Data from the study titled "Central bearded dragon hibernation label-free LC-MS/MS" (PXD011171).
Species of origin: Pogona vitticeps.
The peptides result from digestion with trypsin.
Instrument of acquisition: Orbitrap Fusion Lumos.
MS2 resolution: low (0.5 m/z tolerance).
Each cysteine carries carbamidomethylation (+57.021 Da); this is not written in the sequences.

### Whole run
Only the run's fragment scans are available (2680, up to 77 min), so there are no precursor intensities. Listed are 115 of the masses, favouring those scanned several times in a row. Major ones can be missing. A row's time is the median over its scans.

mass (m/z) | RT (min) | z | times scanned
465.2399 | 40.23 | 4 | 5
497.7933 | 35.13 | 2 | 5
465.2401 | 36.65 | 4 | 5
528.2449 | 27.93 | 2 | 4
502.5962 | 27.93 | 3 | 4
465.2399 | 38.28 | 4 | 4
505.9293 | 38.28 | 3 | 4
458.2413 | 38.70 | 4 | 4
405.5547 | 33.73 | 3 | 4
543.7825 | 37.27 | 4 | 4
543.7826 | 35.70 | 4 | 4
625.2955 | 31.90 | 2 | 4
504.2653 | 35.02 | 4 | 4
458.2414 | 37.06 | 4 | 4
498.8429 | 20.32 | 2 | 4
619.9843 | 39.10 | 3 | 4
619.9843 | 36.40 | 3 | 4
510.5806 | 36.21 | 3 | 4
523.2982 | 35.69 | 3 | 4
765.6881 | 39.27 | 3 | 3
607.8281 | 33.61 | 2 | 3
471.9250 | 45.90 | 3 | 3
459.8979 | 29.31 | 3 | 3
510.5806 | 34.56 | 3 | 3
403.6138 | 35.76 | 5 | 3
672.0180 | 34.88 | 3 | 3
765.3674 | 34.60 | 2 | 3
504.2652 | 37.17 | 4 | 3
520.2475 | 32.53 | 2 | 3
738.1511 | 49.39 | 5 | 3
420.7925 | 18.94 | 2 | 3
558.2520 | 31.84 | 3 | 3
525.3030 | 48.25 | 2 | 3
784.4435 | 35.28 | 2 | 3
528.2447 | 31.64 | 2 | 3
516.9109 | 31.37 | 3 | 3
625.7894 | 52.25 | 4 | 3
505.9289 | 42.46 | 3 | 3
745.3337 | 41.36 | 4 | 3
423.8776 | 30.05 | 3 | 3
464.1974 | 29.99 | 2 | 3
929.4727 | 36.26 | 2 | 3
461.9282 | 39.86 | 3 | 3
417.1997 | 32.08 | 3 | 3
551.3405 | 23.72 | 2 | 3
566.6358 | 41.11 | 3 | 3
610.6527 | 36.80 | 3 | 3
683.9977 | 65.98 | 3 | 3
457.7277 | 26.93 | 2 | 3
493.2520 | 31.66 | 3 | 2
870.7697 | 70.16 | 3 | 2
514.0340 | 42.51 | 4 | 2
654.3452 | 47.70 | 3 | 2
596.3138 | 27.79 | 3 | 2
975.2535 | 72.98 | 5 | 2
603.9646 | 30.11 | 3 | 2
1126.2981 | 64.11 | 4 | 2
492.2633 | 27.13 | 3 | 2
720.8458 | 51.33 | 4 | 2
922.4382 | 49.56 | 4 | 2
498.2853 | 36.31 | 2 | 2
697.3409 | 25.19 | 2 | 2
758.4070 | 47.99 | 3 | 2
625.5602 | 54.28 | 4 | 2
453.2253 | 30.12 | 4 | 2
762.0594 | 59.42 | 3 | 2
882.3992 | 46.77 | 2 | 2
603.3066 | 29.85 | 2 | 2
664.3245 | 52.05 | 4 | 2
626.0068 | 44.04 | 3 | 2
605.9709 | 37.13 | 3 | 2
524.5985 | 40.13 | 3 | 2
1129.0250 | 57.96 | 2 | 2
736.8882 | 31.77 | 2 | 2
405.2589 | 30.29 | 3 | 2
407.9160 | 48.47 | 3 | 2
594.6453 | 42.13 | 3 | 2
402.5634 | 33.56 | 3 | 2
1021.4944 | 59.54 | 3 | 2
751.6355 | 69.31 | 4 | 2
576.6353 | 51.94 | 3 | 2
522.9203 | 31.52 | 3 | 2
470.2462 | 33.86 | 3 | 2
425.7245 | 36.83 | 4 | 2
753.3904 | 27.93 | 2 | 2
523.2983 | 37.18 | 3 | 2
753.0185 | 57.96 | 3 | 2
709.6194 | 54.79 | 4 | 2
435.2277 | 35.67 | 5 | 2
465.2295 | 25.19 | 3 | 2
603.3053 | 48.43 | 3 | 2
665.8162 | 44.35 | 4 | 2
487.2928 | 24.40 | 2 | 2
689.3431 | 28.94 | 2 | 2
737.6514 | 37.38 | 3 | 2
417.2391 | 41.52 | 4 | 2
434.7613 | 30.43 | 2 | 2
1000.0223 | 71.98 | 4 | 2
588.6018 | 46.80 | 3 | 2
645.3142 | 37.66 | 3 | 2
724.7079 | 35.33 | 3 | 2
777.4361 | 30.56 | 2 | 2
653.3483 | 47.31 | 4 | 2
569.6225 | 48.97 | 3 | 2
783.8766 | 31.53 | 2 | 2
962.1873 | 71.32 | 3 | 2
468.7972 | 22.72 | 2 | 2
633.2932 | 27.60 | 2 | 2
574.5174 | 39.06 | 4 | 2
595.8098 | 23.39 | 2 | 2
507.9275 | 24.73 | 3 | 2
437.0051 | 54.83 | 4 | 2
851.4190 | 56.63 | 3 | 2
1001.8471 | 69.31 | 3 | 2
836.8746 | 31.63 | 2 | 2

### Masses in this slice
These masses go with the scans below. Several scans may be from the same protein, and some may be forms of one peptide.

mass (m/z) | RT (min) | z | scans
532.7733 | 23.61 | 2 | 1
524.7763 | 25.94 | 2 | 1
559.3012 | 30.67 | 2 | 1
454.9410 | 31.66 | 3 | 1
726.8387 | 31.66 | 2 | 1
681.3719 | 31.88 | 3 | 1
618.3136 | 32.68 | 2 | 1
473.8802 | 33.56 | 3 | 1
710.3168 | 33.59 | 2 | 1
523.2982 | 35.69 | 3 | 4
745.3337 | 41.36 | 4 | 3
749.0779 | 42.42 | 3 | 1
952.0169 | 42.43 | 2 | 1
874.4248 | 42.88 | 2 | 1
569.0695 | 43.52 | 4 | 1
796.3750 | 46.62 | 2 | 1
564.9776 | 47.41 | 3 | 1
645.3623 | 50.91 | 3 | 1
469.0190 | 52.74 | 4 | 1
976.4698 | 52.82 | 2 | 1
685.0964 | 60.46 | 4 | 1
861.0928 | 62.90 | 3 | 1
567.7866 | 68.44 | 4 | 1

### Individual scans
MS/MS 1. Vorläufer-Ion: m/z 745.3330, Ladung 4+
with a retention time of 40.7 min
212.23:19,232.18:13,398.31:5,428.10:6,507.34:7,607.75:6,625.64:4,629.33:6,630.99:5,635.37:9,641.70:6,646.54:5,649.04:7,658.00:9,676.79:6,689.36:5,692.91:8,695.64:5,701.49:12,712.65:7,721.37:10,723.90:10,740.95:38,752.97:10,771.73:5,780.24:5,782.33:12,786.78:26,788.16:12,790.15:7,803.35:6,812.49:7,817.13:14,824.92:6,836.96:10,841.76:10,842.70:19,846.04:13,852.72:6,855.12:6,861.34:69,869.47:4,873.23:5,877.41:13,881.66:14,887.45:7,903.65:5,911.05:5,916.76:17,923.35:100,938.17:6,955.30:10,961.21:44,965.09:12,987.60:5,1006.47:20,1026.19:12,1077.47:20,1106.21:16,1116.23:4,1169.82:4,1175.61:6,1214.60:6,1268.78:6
Ranked matches:
1. PNWGGGAKCGACGKTVYHAEEIQCN(deam)GR	very high, 98%
Ion assignments:
- 923.35: y25^3
- 861.34: y24^3
- 961.21: y26^3
- 740.95: p-H2O^4
- 1077.47: y9
- 1006.47: y8
- 212.23: b2
- 916.76: b25^3
- 1106.21: y19^2
- 877.41: y7
- 232.18: y2
- 701.49: b14^2
- 782.33: b22^3
- 1026.19: y18^2
- 635.37: y5
- 507.34: y4
- 1214.60: y10
- 607.75: y10^2
- 689.36: y11^2
- 398.31: b3
- 1116.23: b21^2

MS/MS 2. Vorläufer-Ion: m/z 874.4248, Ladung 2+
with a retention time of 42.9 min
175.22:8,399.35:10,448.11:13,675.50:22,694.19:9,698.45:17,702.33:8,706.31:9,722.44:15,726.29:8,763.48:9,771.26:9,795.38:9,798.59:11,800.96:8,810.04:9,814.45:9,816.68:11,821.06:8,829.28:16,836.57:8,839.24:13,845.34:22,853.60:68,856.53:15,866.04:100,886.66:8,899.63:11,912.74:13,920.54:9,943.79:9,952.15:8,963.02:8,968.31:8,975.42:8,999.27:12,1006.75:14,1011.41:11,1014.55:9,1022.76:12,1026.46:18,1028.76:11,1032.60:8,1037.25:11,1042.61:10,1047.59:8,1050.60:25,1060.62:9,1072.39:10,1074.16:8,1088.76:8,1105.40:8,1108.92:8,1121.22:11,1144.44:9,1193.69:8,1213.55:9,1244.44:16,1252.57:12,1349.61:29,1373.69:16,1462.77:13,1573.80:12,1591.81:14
Ranked matches:
1. RELPPEQAEYCISR	very high, 99%
Ion assignments:
- 1349.61: y11
- 1050.60: b9
- 675.50: y11^2
- 1026.46: y8
- 698.45: y5
- 1373.69: b11
- 722.44: b6
- 1591.81: y13
- 1462.77: y12
- 1252.57: y10
- 1573.80: b13
- 399.35: b3
- 1213.55: b10
- 1032.60: b9-H2O
- 175.22: y1

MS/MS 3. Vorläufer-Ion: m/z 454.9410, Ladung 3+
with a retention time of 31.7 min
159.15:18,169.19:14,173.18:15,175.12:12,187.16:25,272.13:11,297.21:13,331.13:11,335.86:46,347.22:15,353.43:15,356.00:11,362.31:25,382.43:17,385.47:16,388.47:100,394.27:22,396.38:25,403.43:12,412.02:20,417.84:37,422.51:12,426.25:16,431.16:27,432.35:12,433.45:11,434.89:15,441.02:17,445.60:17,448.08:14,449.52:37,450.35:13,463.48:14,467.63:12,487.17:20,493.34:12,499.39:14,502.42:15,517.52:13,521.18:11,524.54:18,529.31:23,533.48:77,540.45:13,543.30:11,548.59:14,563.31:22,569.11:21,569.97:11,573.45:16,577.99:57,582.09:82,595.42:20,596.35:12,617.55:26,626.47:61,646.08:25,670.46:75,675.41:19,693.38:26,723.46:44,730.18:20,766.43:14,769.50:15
Ranked matches:
1. EAPPAKVPAVQKK	very high, 99%
Ion assignments:
- 388.47: y11^3
- 582.09: y11^2
- 533.48: y10^2
- 670.46: y6
- 335.86: y6^2
- 449.52: y8^2
- 431.16: b9^2
- 617.55: y12^2
- 693.38: b7
- 573.45: y5
- 385.47: y7^2
- 502.42: y4
- 347.22: b7^2
- 769.50: y7
- 173.18: a2
- 403.43: y3

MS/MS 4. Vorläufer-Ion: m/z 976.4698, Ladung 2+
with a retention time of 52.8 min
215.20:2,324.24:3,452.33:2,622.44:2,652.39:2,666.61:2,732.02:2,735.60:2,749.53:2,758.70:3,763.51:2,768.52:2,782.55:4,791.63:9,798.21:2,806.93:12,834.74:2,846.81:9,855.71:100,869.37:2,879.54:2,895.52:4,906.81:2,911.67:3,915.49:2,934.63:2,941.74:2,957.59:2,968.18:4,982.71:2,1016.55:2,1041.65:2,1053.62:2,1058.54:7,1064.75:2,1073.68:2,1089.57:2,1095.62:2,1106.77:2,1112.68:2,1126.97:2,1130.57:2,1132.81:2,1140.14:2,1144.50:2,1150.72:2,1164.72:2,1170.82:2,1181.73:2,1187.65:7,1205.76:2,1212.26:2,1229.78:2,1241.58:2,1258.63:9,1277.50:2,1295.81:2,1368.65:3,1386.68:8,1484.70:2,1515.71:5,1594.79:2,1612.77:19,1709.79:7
Ranked matches:
1. ELPPEQAEYCISRMTK	very high, 99%
Ion assignments:
- 855.71: y14^2
- 1612.77: y13
- 806.93: y13^2
- 1258.63: y10
- 846.81: y14-H2O^2 or y14-NH3^2
- 1386.68: y11
- 1058.54: y8
- 1187.65: y9
- 1709.79: y14
- 1515.71: y12
- 895.52: y7
- 1368.65: y11-H2O
- 1241.58: y10-NH3
- 215.20: a2
- 622.44: y5
- 1041.65: y8-NH3
- 1594.79: y13-H2O

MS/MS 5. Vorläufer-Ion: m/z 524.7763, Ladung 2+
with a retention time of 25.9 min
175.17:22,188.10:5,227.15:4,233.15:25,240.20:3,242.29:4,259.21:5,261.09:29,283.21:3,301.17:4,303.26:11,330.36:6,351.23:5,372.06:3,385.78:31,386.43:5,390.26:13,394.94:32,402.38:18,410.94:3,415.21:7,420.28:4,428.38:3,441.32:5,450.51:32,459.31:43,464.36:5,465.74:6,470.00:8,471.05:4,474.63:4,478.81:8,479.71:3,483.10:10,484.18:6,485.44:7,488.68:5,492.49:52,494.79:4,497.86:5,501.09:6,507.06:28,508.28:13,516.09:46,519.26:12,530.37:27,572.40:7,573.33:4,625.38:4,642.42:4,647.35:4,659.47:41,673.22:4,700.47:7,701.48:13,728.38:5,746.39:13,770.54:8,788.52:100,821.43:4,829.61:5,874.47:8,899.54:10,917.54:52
Ranked matches:
1. MEEEKVKR	very high, 99%
Ion assignments:
- 788.52: y6
- 917.54: y7
- 516.09: p-H2O^2
- 459.31: y7^2
- 659.47: y5
- 394.94: y6^2
- 261.09: b2
- 530.37: y4
- 233.15: a2
- 175.17: y1
- 402.38: y3
- 746.39: b6
- 390.26: b3
- 519.26: b4
- 303.26: y2
- 899.54: y7-H2O
- 770.54: y6-H2O
- 874.47: b7
- 330.36: y5^2
- 728.38: b6-H2O
- 642.42: y5-NH3
- 647.35: b5

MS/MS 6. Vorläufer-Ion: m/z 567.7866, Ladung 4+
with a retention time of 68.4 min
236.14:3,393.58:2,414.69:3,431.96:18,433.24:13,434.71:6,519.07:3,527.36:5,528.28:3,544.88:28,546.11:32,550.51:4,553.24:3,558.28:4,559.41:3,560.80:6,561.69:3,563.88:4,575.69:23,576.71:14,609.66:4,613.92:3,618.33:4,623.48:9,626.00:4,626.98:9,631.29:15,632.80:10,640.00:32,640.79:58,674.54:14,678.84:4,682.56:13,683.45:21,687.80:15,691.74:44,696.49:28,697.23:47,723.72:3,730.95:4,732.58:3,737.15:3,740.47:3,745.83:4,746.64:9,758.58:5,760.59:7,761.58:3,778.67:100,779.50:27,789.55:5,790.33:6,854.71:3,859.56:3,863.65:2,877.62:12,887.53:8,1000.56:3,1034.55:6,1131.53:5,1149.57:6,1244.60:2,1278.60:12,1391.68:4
Ranked matches:
1. SRKEEQEFDELVSFIQQR	high, 90%
Ion assignments:
- 778.67: y6
- 691.74: y11^2 or y5
- 640.00: b10^2
- 696.49: b11^2
- 779.50: y6 isotope
- 575.69: b9^2
- 687.80: b11-H2O^2 or b11-NH3^2
- 674.54: y5-NH3
- 682.56: y11-H2O^2
- 877.62: y7
- 1278.60: b10
- 887.53: b7
- 760.59: y6-H2O
- 1149.57: b9
- 1034.55: b8
- 758.58: b6
- 789.55: b13^2
- 527.36: y4-NH3
- 1391.68: b11
- 740.47: b6-H2O

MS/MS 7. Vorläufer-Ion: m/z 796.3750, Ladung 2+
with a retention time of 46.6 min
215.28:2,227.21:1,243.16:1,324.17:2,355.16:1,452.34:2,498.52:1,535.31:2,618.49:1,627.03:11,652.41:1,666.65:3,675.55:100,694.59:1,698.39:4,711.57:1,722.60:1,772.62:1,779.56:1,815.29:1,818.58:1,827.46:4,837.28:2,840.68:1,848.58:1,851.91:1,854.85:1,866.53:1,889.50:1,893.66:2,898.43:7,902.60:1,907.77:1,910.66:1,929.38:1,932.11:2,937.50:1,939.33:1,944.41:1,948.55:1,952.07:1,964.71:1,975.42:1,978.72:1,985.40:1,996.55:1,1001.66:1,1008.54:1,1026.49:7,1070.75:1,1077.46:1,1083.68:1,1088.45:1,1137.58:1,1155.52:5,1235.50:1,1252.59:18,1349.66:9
Relative to scan 2, the neutral mass is about 156.10 Da lighter. Shared peaks include that scan's y5, y8, y10, y11 and y11^2.
Ranked matches:
1. ELPPEQAEYCISR	very high, 99%
Ion assignments:
- 675.55: y11^2
- 1252.59: y10
- 627.03: y10^2
- 1349.66: y11
- 1026.49: y8
- 898.43: y7
- 1155.52: y9
- 698.39: y5
- 827.46: y6
- 215.28: a2

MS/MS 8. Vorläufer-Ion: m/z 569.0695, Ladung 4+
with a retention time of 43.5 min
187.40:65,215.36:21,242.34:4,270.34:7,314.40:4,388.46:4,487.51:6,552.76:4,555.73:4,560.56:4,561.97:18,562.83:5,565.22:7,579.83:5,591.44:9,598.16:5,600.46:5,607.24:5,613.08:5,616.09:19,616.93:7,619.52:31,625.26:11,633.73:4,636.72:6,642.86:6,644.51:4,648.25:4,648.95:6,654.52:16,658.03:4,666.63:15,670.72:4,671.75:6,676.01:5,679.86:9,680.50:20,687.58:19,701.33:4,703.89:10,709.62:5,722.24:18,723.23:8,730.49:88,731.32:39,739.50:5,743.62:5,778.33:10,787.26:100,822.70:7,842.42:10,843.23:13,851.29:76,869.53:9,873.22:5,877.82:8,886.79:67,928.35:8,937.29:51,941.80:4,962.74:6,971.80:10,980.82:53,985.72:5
Ranked matches:
1. TIVSTAQITQTTQRQARIEK	very high, 99%
Ion assignments:
- 787.26: y13^2
- 730.49: y12^2
- 851.29: y14^2
- 886.79: y15^2
- 980.82: y17^2
- 937.29: y16^2
- 215.36: b2
- 616.09: y10^2
- 687.58: b13^2
- 625.26: y16^3
- 842.42: y14-NH3^2 or y14-H2O^2
- 971.80: y17-H2O^2
- 591.44: y15^3
- 679.86: y11^2
- 701.33: b7
- 314.40: b3

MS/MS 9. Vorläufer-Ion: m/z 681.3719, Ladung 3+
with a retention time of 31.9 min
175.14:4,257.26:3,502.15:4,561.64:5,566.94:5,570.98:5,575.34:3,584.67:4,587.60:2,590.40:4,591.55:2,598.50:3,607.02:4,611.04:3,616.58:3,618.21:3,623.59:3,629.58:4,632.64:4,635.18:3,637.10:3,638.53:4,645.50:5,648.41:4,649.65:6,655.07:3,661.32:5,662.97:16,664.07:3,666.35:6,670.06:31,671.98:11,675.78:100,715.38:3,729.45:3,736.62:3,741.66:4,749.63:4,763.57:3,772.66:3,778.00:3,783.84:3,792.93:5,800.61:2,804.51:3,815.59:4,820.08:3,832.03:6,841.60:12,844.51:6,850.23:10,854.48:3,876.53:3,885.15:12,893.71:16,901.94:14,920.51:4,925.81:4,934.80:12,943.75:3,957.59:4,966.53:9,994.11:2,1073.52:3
Ranked matches:
1. QQSPSPVRQSPSPVRHVR	high, 90%
Ion assignments:
- 893.71: y16^2
- 885.15: b16^2
- 934.80: b17^2
- 841.60: y15-NH3^2
- 850.23: y7
- 666.35: y5

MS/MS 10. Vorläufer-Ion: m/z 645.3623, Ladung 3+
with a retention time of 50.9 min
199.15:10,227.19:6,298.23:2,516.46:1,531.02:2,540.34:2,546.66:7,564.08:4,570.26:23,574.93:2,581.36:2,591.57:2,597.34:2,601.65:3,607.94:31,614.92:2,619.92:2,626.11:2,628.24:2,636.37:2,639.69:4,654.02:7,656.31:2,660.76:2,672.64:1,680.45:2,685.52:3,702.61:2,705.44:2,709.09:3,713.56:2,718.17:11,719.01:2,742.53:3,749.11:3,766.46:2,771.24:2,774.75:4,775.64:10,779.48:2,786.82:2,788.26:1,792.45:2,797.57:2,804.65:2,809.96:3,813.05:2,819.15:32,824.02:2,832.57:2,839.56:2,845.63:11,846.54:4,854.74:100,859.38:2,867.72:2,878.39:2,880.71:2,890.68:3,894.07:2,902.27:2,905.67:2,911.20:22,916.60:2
Ranked matches:
1. ILASDKNYITIEELRR	very high, 99%
Ion assignments:
- 854.74: y14^2
- 819.15: y13^2
- 607.94: y15^3 or b11-H2O^2
- 570.26: y14^3
- 911.20: y15^2
- 845.63: y14-H2O^2
- 718.17: y11^2
- 775.64: y12^2
- 199.15: a2
- 654.02: y10^2
- 227.19: b2
- 742.53: b7
- 797.57: y6-H2O
- 916.60: y7
- 880.71: b15^2
- 702.61: y5

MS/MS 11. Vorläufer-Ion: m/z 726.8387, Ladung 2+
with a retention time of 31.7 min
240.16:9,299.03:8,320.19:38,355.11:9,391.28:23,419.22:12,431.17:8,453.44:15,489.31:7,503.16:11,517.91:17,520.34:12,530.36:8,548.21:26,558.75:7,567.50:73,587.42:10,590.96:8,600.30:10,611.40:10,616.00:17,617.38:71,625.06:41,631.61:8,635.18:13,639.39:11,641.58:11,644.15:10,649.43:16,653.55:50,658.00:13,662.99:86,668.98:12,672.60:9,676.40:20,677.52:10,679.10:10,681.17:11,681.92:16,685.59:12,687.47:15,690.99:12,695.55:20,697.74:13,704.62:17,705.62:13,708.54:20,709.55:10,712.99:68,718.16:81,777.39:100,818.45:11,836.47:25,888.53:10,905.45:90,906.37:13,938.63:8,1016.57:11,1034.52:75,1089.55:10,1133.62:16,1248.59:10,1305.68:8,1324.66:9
Ranked matches:
1. FGDVEKCPRCGK	very high, 99%
Ion assignments:
- 777.39: y6
- 905.45: y7
- 718.16: p-H2O^2
- 1034.52: y8
- 567.50: y9^2
- 617.38: y5
- 653.55: y11^2
- 625.06: y10^2
- 320.19: b3
- 548.21: b5
- 836.47: b7
- 391.28: a4
- 676.40: b6
- 517.91: y8^2
- 1133.62: y9
- 453.44: y7^2
- 906.37: y7 isotope
- 419.22: b4
- 520.34: y4
- 818.45: b7-H2O
- 1016.57: y8-H2O
- 1248.59: y10
- 1089.55: b9
- 600.30: y5-NH3
- 677.52: b6 isotope
- 1305.68: y11
- 530.36: b5-H2O

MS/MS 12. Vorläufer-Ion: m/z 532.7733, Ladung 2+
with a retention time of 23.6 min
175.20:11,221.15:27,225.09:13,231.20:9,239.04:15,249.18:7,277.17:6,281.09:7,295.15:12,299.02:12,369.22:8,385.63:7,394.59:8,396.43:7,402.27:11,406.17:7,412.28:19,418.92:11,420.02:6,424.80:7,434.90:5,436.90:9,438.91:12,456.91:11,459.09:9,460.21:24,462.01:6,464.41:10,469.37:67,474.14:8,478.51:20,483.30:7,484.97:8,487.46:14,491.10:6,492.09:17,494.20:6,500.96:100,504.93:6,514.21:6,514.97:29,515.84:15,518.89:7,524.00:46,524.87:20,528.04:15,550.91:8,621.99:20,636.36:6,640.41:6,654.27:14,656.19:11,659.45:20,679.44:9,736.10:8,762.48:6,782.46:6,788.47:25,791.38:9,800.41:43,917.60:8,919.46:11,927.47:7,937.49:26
Against scan 5, this peptide measures about 15.99 Da heavier. The peaks in common include that scan's y1, y3, y5, y6 and y7. Shifted by that mass: scan 5's b2 to 277.17, b3 to 406.17, b6 to 762.48.
Ranked matches:
1. M(ox)EEEKVKR	high, 90%
Ion assignments:
- 524.00: p-H2O^2
- 788.47: y6
- 659.45: y5
- 175.20: y1
- 402.27: y3
- 917.60: y7
- 406.17: b3
- 249.18: a2
- 277.17: b2
- 762.48: b6

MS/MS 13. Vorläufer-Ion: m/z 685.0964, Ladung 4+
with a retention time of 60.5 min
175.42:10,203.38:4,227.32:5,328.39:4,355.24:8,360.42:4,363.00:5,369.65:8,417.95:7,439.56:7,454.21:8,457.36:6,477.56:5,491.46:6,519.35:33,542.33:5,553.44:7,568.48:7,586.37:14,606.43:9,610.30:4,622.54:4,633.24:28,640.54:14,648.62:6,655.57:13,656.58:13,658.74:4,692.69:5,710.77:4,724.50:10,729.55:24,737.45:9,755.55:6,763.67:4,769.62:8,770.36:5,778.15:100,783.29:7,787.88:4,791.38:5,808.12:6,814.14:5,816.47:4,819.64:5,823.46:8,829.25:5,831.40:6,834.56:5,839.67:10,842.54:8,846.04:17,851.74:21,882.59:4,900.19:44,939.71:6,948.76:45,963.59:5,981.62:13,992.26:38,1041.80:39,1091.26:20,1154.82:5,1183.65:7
Ranked matches:
1. AMPEKVVSPPFPFVETAADTYERR	very high, 99%
Ion assignments:
- 778.15: y13^2
- 948.76: y16^2
- 900.19: y15^2
- 1041.80: y18^2
- 992.26: y17^2
- 729.55: y12^2
- 851.74: y14^2
- 1091.26: y19^2
- 846.04: y22^3
- 981.62: y8
- 175.42: y1
- 839.67: y6
- 724.50: y5
- 606.43: y4-NH3 or y10^2
- 737.45: b7-H2O
- 842.54: b8
- 1183.65: b11
- 939.71: b9
- 491.46: y8^2
- 755.55: b7
- 363.00: y5^2
- 963.59: y8-H2O
- 203.38: b2

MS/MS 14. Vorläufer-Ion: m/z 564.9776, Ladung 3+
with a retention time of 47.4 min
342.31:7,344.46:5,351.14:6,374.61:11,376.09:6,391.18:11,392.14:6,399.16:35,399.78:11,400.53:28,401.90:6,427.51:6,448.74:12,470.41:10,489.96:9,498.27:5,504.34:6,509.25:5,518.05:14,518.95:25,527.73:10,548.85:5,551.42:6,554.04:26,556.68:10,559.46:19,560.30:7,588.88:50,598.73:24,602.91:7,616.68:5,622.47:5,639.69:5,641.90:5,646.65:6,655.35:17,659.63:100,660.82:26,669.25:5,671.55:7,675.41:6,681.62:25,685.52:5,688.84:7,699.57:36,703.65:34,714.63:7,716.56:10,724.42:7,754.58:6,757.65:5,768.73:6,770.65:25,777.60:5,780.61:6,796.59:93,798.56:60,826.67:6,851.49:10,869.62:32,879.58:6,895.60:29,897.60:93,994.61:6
Ranked matches:
1. RAEAVATVVHAVDQAR	very high, 99%
Ion assignments:
- 659.63: y6
- 796.59: y7
- 897.60: b9
- 798.56: b8
- 699.57: b7
- 895.60: y8
- 681.62: b7-H2O
- 598.73: b6
- 559.46: p-H2O^3
- 518.05: b10^2
- 448.74: y8^2
- 374.61: y3
- 399.78: b8^2
- 994.61: y9
- 780.61: b8-H2O
- 669.25: y13^2

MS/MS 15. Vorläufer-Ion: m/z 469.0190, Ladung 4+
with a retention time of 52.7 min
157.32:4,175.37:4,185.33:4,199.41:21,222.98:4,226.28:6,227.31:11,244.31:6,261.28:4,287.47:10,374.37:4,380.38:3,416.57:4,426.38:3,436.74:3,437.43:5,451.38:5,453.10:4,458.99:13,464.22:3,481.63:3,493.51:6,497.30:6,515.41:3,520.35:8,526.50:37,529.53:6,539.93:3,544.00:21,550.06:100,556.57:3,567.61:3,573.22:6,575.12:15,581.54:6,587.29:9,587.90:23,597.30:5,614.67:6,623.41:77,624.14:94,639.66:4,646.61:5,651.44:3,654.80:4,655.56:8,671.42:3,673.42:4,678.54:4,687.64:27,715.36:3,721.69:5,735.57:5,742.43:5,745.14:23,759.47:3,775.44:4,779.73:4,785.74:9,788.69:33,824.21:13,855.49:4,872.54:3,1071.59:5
Ranked matches:
1. ILASDKPYILADELRR	very high, 99%
Ion assignments:
- 550.06: y14^3
- 623.41: y10^2
- 788.69: y13^2
- 687.64: y11^2
- 745.14: y12^2
- 544.00: y14-H2O^3 or y14-NH3^3
- 575.12: y9^2
- 458.99: y11^3
- 824.21: y14^2
- 227.31: b2
- 287.47: y4^2
- 587.29: y15^3
- 573.22: y4
- 493.51: y8^2
- 742.43: y6-NH3
- 855.49: y7-NH3
- 759.47: y6
- 872.54: y7
- 715.36: b13^2

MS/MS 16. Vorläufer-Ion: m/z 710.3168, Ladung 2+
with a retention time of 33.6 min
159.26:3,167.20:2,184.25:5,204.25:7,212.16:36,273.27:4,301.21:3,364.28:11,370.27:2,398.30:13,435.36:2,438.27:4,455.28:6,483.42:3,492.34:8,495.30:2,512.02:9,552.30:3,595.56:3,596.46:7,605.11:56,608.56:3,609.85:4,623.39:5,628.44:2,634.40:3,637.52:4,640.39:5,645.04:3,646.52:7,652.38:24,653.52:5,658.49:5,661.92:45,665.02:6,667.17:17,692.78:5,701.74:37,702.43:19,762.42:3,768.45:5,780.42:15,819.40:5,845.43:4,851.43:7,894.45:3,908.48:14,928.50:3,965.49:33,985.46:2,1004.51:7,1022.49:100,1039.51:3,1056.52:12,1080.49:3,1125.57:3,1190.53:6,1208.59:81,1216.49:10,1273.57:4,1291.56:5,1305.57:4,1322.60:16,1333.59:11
Ranked matches:
1. PNWGGGAKCGACGK	very high, 99%
Ion assignments:
- 1022.49: y11
- 1208.59: y12
- 605.11: y12^2
- 661.92: y13^2
- 701.74: p-H2O^2
- 212.16: b2
- 965.49: y10
- 652.38: y6
- 1322.60: y13
- 780.42: y7
- 908.48: y9
- 398.30: b3
- 1056.52: b11
- 364.28: y3
- 1216.49: b12
- 512.02: y11^2
- 492.34: y5
- 204.25: y2
- 851.43: y8
- 1004.51: y11-H2O
- 1190.53: y12-H2O
- 455.28: b4
- 768.45: b8
- 653.52: y6 isotope
- 640.39: b7
- 623.39: b7-NH3
- 184.25: a2
- 1273.57: b13
- 438.27: b4-NH3
- 1305.57: y13-NH3
- 483.42: y10^2
- 928.50: b9
- 159.26: immonium W
- 552.30: b6-NH3
- 762.42: y7-H2O
- 1039.51: b11-NH3
- 435.36: y4
- 985.46: b10
- 370.27: a3
- 495.30: b5-NH3

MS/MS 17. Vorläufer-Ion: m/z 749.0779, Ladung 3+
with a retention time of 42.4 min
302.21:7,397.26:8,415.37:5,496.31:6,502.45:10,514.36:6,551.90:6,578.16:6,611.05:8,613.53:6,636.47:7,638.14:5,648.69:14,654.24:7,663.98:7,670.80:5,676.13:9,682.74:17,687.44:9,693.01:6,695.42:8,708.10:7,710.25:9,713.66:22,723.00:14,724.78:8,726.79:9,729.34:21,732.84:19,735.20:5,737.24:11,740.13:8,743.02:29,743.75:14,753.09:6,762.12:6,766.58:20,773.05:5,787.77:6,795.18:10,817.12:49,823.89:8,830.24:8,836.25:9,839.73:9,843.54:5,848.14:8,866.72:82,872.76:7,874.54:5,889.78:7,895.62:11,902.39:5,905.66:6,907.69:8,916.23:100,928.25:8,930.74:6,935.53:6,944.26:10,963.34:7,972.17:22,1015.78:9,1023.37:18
Ranked matches:
1. EATIVVTSATGKAREQEVISR	very high, 99%
Ion assignments:
- 916.23: y17^2
- 866.72: y16^2
- 817.12: y15^2
- 766.58: y14^2
- 1023.37: y19^2
- 682.74: y19^3
- 723.00: y13^2
- 687.44: y12^2
- 397.26: b4-H2O
- 496.31: b5-H2O
- 613.53: b6
- 514.36: b5
- 415.37: b4

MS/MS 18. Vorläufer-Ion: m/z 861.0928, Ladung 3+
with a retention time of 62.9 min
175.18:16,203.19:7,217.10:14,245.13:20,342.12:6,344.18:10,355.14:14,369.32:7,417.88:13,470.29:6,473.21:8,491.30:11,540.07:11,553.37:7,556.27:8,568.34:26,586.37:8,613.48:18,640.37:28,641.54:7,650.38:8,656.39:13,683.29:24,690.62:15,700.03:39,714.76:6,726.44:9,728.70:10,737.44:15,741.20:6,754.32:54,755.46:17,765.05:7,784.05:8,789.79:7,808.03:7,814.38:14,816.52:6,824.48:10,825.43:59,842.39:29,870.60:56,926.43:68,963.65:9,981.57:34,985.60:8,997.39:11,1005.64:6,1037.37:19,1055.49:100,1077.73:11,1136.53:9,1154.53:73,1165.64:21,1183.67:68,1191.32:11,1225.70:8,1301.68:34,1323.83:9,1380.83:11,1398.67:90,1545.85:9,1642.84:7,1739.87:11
Relative to scan 13, the neutral mass is about 156.10 Da lighter. Shared peaks include that scan's b2, b8, b11 and y1. Moved by the same mass, divided by the ion's charge: scan 13's y5 to 568.34 (y4 here), y6 to 683.29 (y5 here), y8 to 825.43 (y7 here), y13^2 to 700.03 (y12^2 here), y16^2 to 870.60 (y15^2 here).
Ranked matches:
1. AMPEKVVSPPFPFVETAADTYER	very high, 99%
Ion assignments:
- 1055.49: y9
- 1398.67: y12
- 1154.53: y10
- 1183.67: b11
- 926.43: y8
- 825.43: y7
- 870.60: y15^2
- 754.32: y6
- 700.03: y12^2
- 1301.68: y11
- 842.39: b8
- 568.34: y4
- 683.29: y5
- 1165.64: b11-H2O
- 175.18: y1
- 737.44: b7-H2O
- 814.38: a8
- 656.39: b6
- 1739.87: y15
- 824.48: b8-H2O
- 1136.53: y10-H2O
- 963.65: y17^2
- 1545.85: y13
- 1642.84: y14
- 203.19: b2
- 470.29: b9^2
- 342.12: y5^2

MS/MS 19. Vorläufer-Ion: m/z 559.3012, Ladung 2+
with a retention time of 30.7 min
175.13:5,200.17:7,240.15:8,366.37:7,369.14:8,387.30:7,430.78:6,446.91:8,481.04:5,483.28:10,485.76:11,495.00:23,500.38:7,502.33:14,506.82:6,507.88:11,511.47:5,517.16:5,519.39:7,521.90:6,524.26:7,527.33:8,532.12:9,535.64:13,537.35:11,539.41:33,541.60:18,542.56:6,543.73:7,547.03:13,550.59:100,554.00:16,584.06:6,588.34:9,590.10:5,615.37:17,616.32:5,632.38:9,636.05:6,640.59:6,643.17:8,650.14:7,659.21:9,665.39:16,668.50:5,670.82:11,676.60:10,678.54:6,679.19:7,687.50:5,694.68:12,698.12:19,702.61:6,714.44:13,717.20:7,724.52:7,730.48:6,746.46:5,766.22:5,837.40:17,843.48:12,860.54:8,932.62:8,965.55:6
Ranked matches:
1. EQEVISRTR	high, 95%
Ion assignments:
- 550.59: p-H2O^2
- 495.00: y8^2
- 615.37: y5-NH3
- 502.33: y4-NH3
- 714.44: y6-NH3
- 843.48: y7-NH3
- 632.38: y5
- 860.54: y7
- 369.14: b3-H2O
- 240.15: b2-H2O
- 519.39: y4
- 366.37: y6^2
- 387.30: b3
- 430.78: y7^2
- 616.32: y5-NH3 isotope
- 175.13: y1

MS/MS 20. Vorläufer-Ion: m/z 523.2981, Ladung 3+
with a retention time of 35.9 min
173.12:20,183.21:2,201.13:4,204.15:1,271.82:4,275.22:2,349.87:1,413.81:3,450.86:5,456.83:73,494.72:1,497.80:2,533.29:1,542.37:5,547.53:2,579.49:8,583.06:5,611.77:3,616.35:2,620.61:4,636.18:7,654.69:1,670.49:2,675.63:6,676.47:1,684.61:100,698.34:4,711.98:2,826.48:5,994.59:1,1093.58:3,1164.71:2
Ranked matches:
1. SIPISREDKPAVAGK	very high, 99%
Ion assignments:
- 684.61: y13^2
- 456.83: y13^3
- 173.12: a2
- 579.49: y11^2
- 636.18: y12^2
- 675.63: y13-H2O^2
- 542.37: y6
- 201.13: b2
- 271.82: y6^2
- 670.49: y7
- 275.22: y3
- 204.15: y2

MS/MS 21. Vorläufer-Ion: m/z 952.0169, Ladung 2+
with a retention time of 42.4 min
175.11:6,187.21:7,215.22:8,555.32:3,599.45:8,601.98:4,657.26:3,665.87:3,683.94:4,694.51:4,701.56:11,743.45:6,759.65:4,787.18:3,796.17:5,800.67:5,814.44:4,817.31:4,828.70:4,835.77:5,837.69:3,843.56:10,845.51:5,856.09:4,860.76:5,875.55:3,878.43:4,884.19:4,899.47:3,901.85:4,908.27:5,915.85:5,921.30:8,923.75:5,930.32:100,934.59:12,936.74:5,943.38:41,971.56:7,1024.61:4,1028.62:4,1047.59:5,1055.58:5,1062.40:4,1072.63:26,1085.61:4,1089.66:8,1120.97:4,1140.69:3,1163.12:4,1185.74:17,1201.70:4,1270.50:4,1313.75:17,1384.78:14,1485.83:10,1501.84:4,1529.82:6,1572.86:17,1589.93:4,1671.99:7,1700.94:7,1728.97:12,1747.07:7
Against scan 8, the neutral mass is about 370.23 Da lighter. Recurring here: scan 8's b2. Moved by the same mass, divided by the ion's charge: scan 8's y13^2 to 601.98 (y10^2 here), y14^2 to 665.87 (y11^2 here).
Ranked matches:
1. TIVSTAQITQTTQRQAR	very high, 99%
Ion assignments:
- 943.38: p-H2O^2
- 1072.63: y9-NH3
- 1185.74: y10-NH3
- 1572.86: y14-NH3
- 1313.75: y11-NH3
- 1384.78: y12-NH3
- 1728.97: b16
- 701.56: b7 or y12^2
- 1485.83: y13-NH3
- 843.56: y7-NH3
- 215.22: b2
- 1089.66: y9
- 971.56: y8-NH3
- 1671.99: y15-NH3
- 187.21: a2
- 1700.94: a16
- 1529.82: b14
- 175.11: y1
- 814.44: b8
- 601.98: y10^2
- 1501.84: a14
- 1589.93: y14
- 665.87: y11^2
- 555.32: b6-H2O

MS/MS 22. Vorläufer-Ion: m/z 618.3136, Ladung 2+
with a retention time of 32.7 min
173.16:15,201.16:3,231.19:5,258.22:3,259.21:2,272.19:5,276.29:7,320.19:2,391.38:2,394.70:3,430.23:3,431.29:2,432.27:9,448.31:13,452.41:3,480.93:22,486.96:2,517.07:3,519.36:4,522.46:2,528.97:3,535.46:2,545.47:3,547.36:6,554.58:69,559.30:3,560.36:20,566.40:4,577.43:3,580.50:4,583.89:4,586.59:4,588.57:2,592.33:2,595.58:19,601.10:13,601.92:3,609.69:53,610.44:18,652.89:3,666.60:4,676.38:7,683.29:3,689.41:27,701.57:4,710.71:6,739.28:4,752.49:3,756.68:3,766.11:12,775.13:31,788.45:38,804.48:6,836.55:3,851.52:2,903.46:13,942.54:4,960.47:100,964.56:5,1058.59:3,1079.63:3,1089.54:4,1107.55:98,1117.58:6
Ranked matches:
1. KFGDVEKCPR	very high, 99%
Ion assignments:
- 960.47: y8
- 1107.55: y9
- 554.58: y9^2
- 609.69: p-H2O^2
- 788.45: y6
- 689.41: y5
- 480.93: y8^2
- 560.36: y4
- 903.46: y7
- 448.31: b4
- 432.27: y3
- 276.29: b2
- 676.38: b6
- 804.48: b7
- 547.36: b5
- 964.56: b8
- 272.19: y2
- 1089.54: y9-H2O
- 942.54: y8-H2O
- 519.36: a5
- 430.23: b4-H2O
- 258.22: b2-H2O
- 452.41: y7^2

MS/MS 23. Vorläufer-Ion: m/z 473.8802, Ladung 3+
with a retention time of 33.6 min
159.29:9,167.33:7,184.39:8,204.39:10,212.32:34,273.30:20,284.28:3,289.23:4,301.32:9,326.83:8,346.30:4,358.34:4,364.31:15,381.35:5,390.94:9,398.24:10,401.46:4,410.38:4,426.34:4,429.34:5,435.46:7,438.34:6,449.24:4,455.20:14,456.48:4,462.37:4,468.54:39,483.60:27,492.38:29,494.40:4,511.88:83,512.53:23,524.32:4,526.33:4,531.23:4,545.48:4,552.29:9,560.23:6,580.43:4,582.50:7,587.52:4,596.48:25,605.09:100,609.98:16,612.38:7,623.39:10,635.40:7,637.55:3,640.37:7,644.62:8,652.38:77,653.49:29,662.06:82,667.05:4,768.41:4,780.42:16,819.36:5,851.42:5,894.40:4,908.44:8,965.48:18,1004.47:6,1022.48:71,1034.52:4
Same neutral mass as scan 16, in a different charge state and at about the same time. Recurring here: that scan's y8, y9, y10, y10^2, y11, y11^2, y12^2 and y13^2.
Ranked matches:
1. PNWGGGAKCGACGK	very high, 99%
Ion assignments:
- 605.09: y12^2
- 511.88: y11^2
- 662.06: y13^2
- 652.38: y6
- 1022.48: y11
- 212.32: b2
- 492.38: y5
- 653.49: y6 isotope
- 483.60: y10^2
- 965.48: y10
- 780.42: y7
- 364.31: y3
- 455.20: b4 or y9^2
- 623.39: b7-NH3
- 204.39: y2
- 398.24: b3
- 552.29: b6-NH3
- 390.94: y7^2
- 159.29: immonium W
- 326.83: y6^2
- 908.44: y9
- 635.40: y6-NH3
- 640.37: b7
- 435.46: y4
- 438.34: b4-NH3
- 851.42: y8
- 381.35: b3-NH3
- 768.41: b8
- 494.40: b5-H2O
- 426.34: y8^2
- 346.30: y3-H2O
- 637.55: b13^2

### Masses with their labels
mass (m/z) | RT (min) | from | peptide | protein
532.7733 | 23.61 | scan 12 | M(ox)EEEKVKR | TTN
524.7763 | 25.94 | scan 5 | MEEEKVKR | TTN
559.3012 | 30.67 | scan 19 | EQEVISRTR | TTN
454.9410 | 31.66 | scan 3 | EAPPAKVPAVQKK | TTN
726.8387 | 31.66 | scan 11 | FGDVEKCPRCGK | CSRP3
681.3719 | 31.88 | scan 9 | QQSPSPVRQSPSPVRHVR | TTN
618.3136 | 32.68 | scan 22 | KFGDVEKCPR | CSRP3
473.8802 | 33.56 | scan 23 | PNWGGGAKCGACGK | CSRP3
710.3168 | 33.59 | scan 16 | PNWGGGAKCGACGK | CSRP3
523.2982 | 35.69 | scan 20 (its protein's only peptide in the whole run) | SIPISREDKPAVAGK | HSPB6 (rests on one peptide)
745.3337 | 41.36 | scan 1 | PNWGGGAKCGACGKTVYHAEEIQCN(deam)GR | CSRP3
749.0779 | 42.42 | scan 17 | EATIVVTSATGKAREQEVISR | TTN
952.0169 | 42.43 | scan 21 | TIVSTAQITQTTQRQAR | TTN
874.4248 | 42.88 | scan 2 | RELPPEQAEYCISR | ACTN3
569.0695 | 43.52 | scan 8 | TIVSTAQITQTTQRQARIEK | TTN
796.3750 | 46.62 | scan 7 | ELPPEQAEYCISR | ACTN3
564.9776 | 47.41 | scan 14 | RAEAVATVVHAVDQAR | TTN
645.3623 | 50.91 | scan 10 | ILASDKNYITIEELRR | ACTN3
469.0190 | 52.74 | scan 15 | ILASDKPYILADELRR | a variant or close relative of ACTN3
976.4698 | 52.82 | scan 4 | ELPPEQAEYCISRMTK | ACTN3
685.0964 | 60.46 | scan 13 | AMPEKVVSPPFPFVETAADTYERR | TTN
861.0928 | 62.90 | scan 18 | AMPEKVVSPPFPFVETAADTYER | TTN
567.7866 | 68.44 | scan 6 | SRKEEQEFDELVSFIQQR | TTN

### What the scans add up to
- Scans 1, 11, 16, 22 and 23: 4 peptides of Cysteine and glycine-rich protein 3 (CSRP3, A0A6J0SQ70). These scans cover residues 2-28 and 114-126 of its 194 residues.
- Scans 2, 4, 7, 10 and 15: 5 peptides of Alpha-actinin-3 (ACTN3, A0A6J0V847) or of its close relatives.
- Scans 3, 5, 6, 8, 9, 12, 13, 14, 17, 18, 19 and 21: 11 peptides of Titin (TTN, A0ABM5EUM0). These scans cover residues 207-226, 283-300, 480-502, 666-681, 835-858, 9824-9841, 10317-10324 and 10526-10538 of its 35318 residues.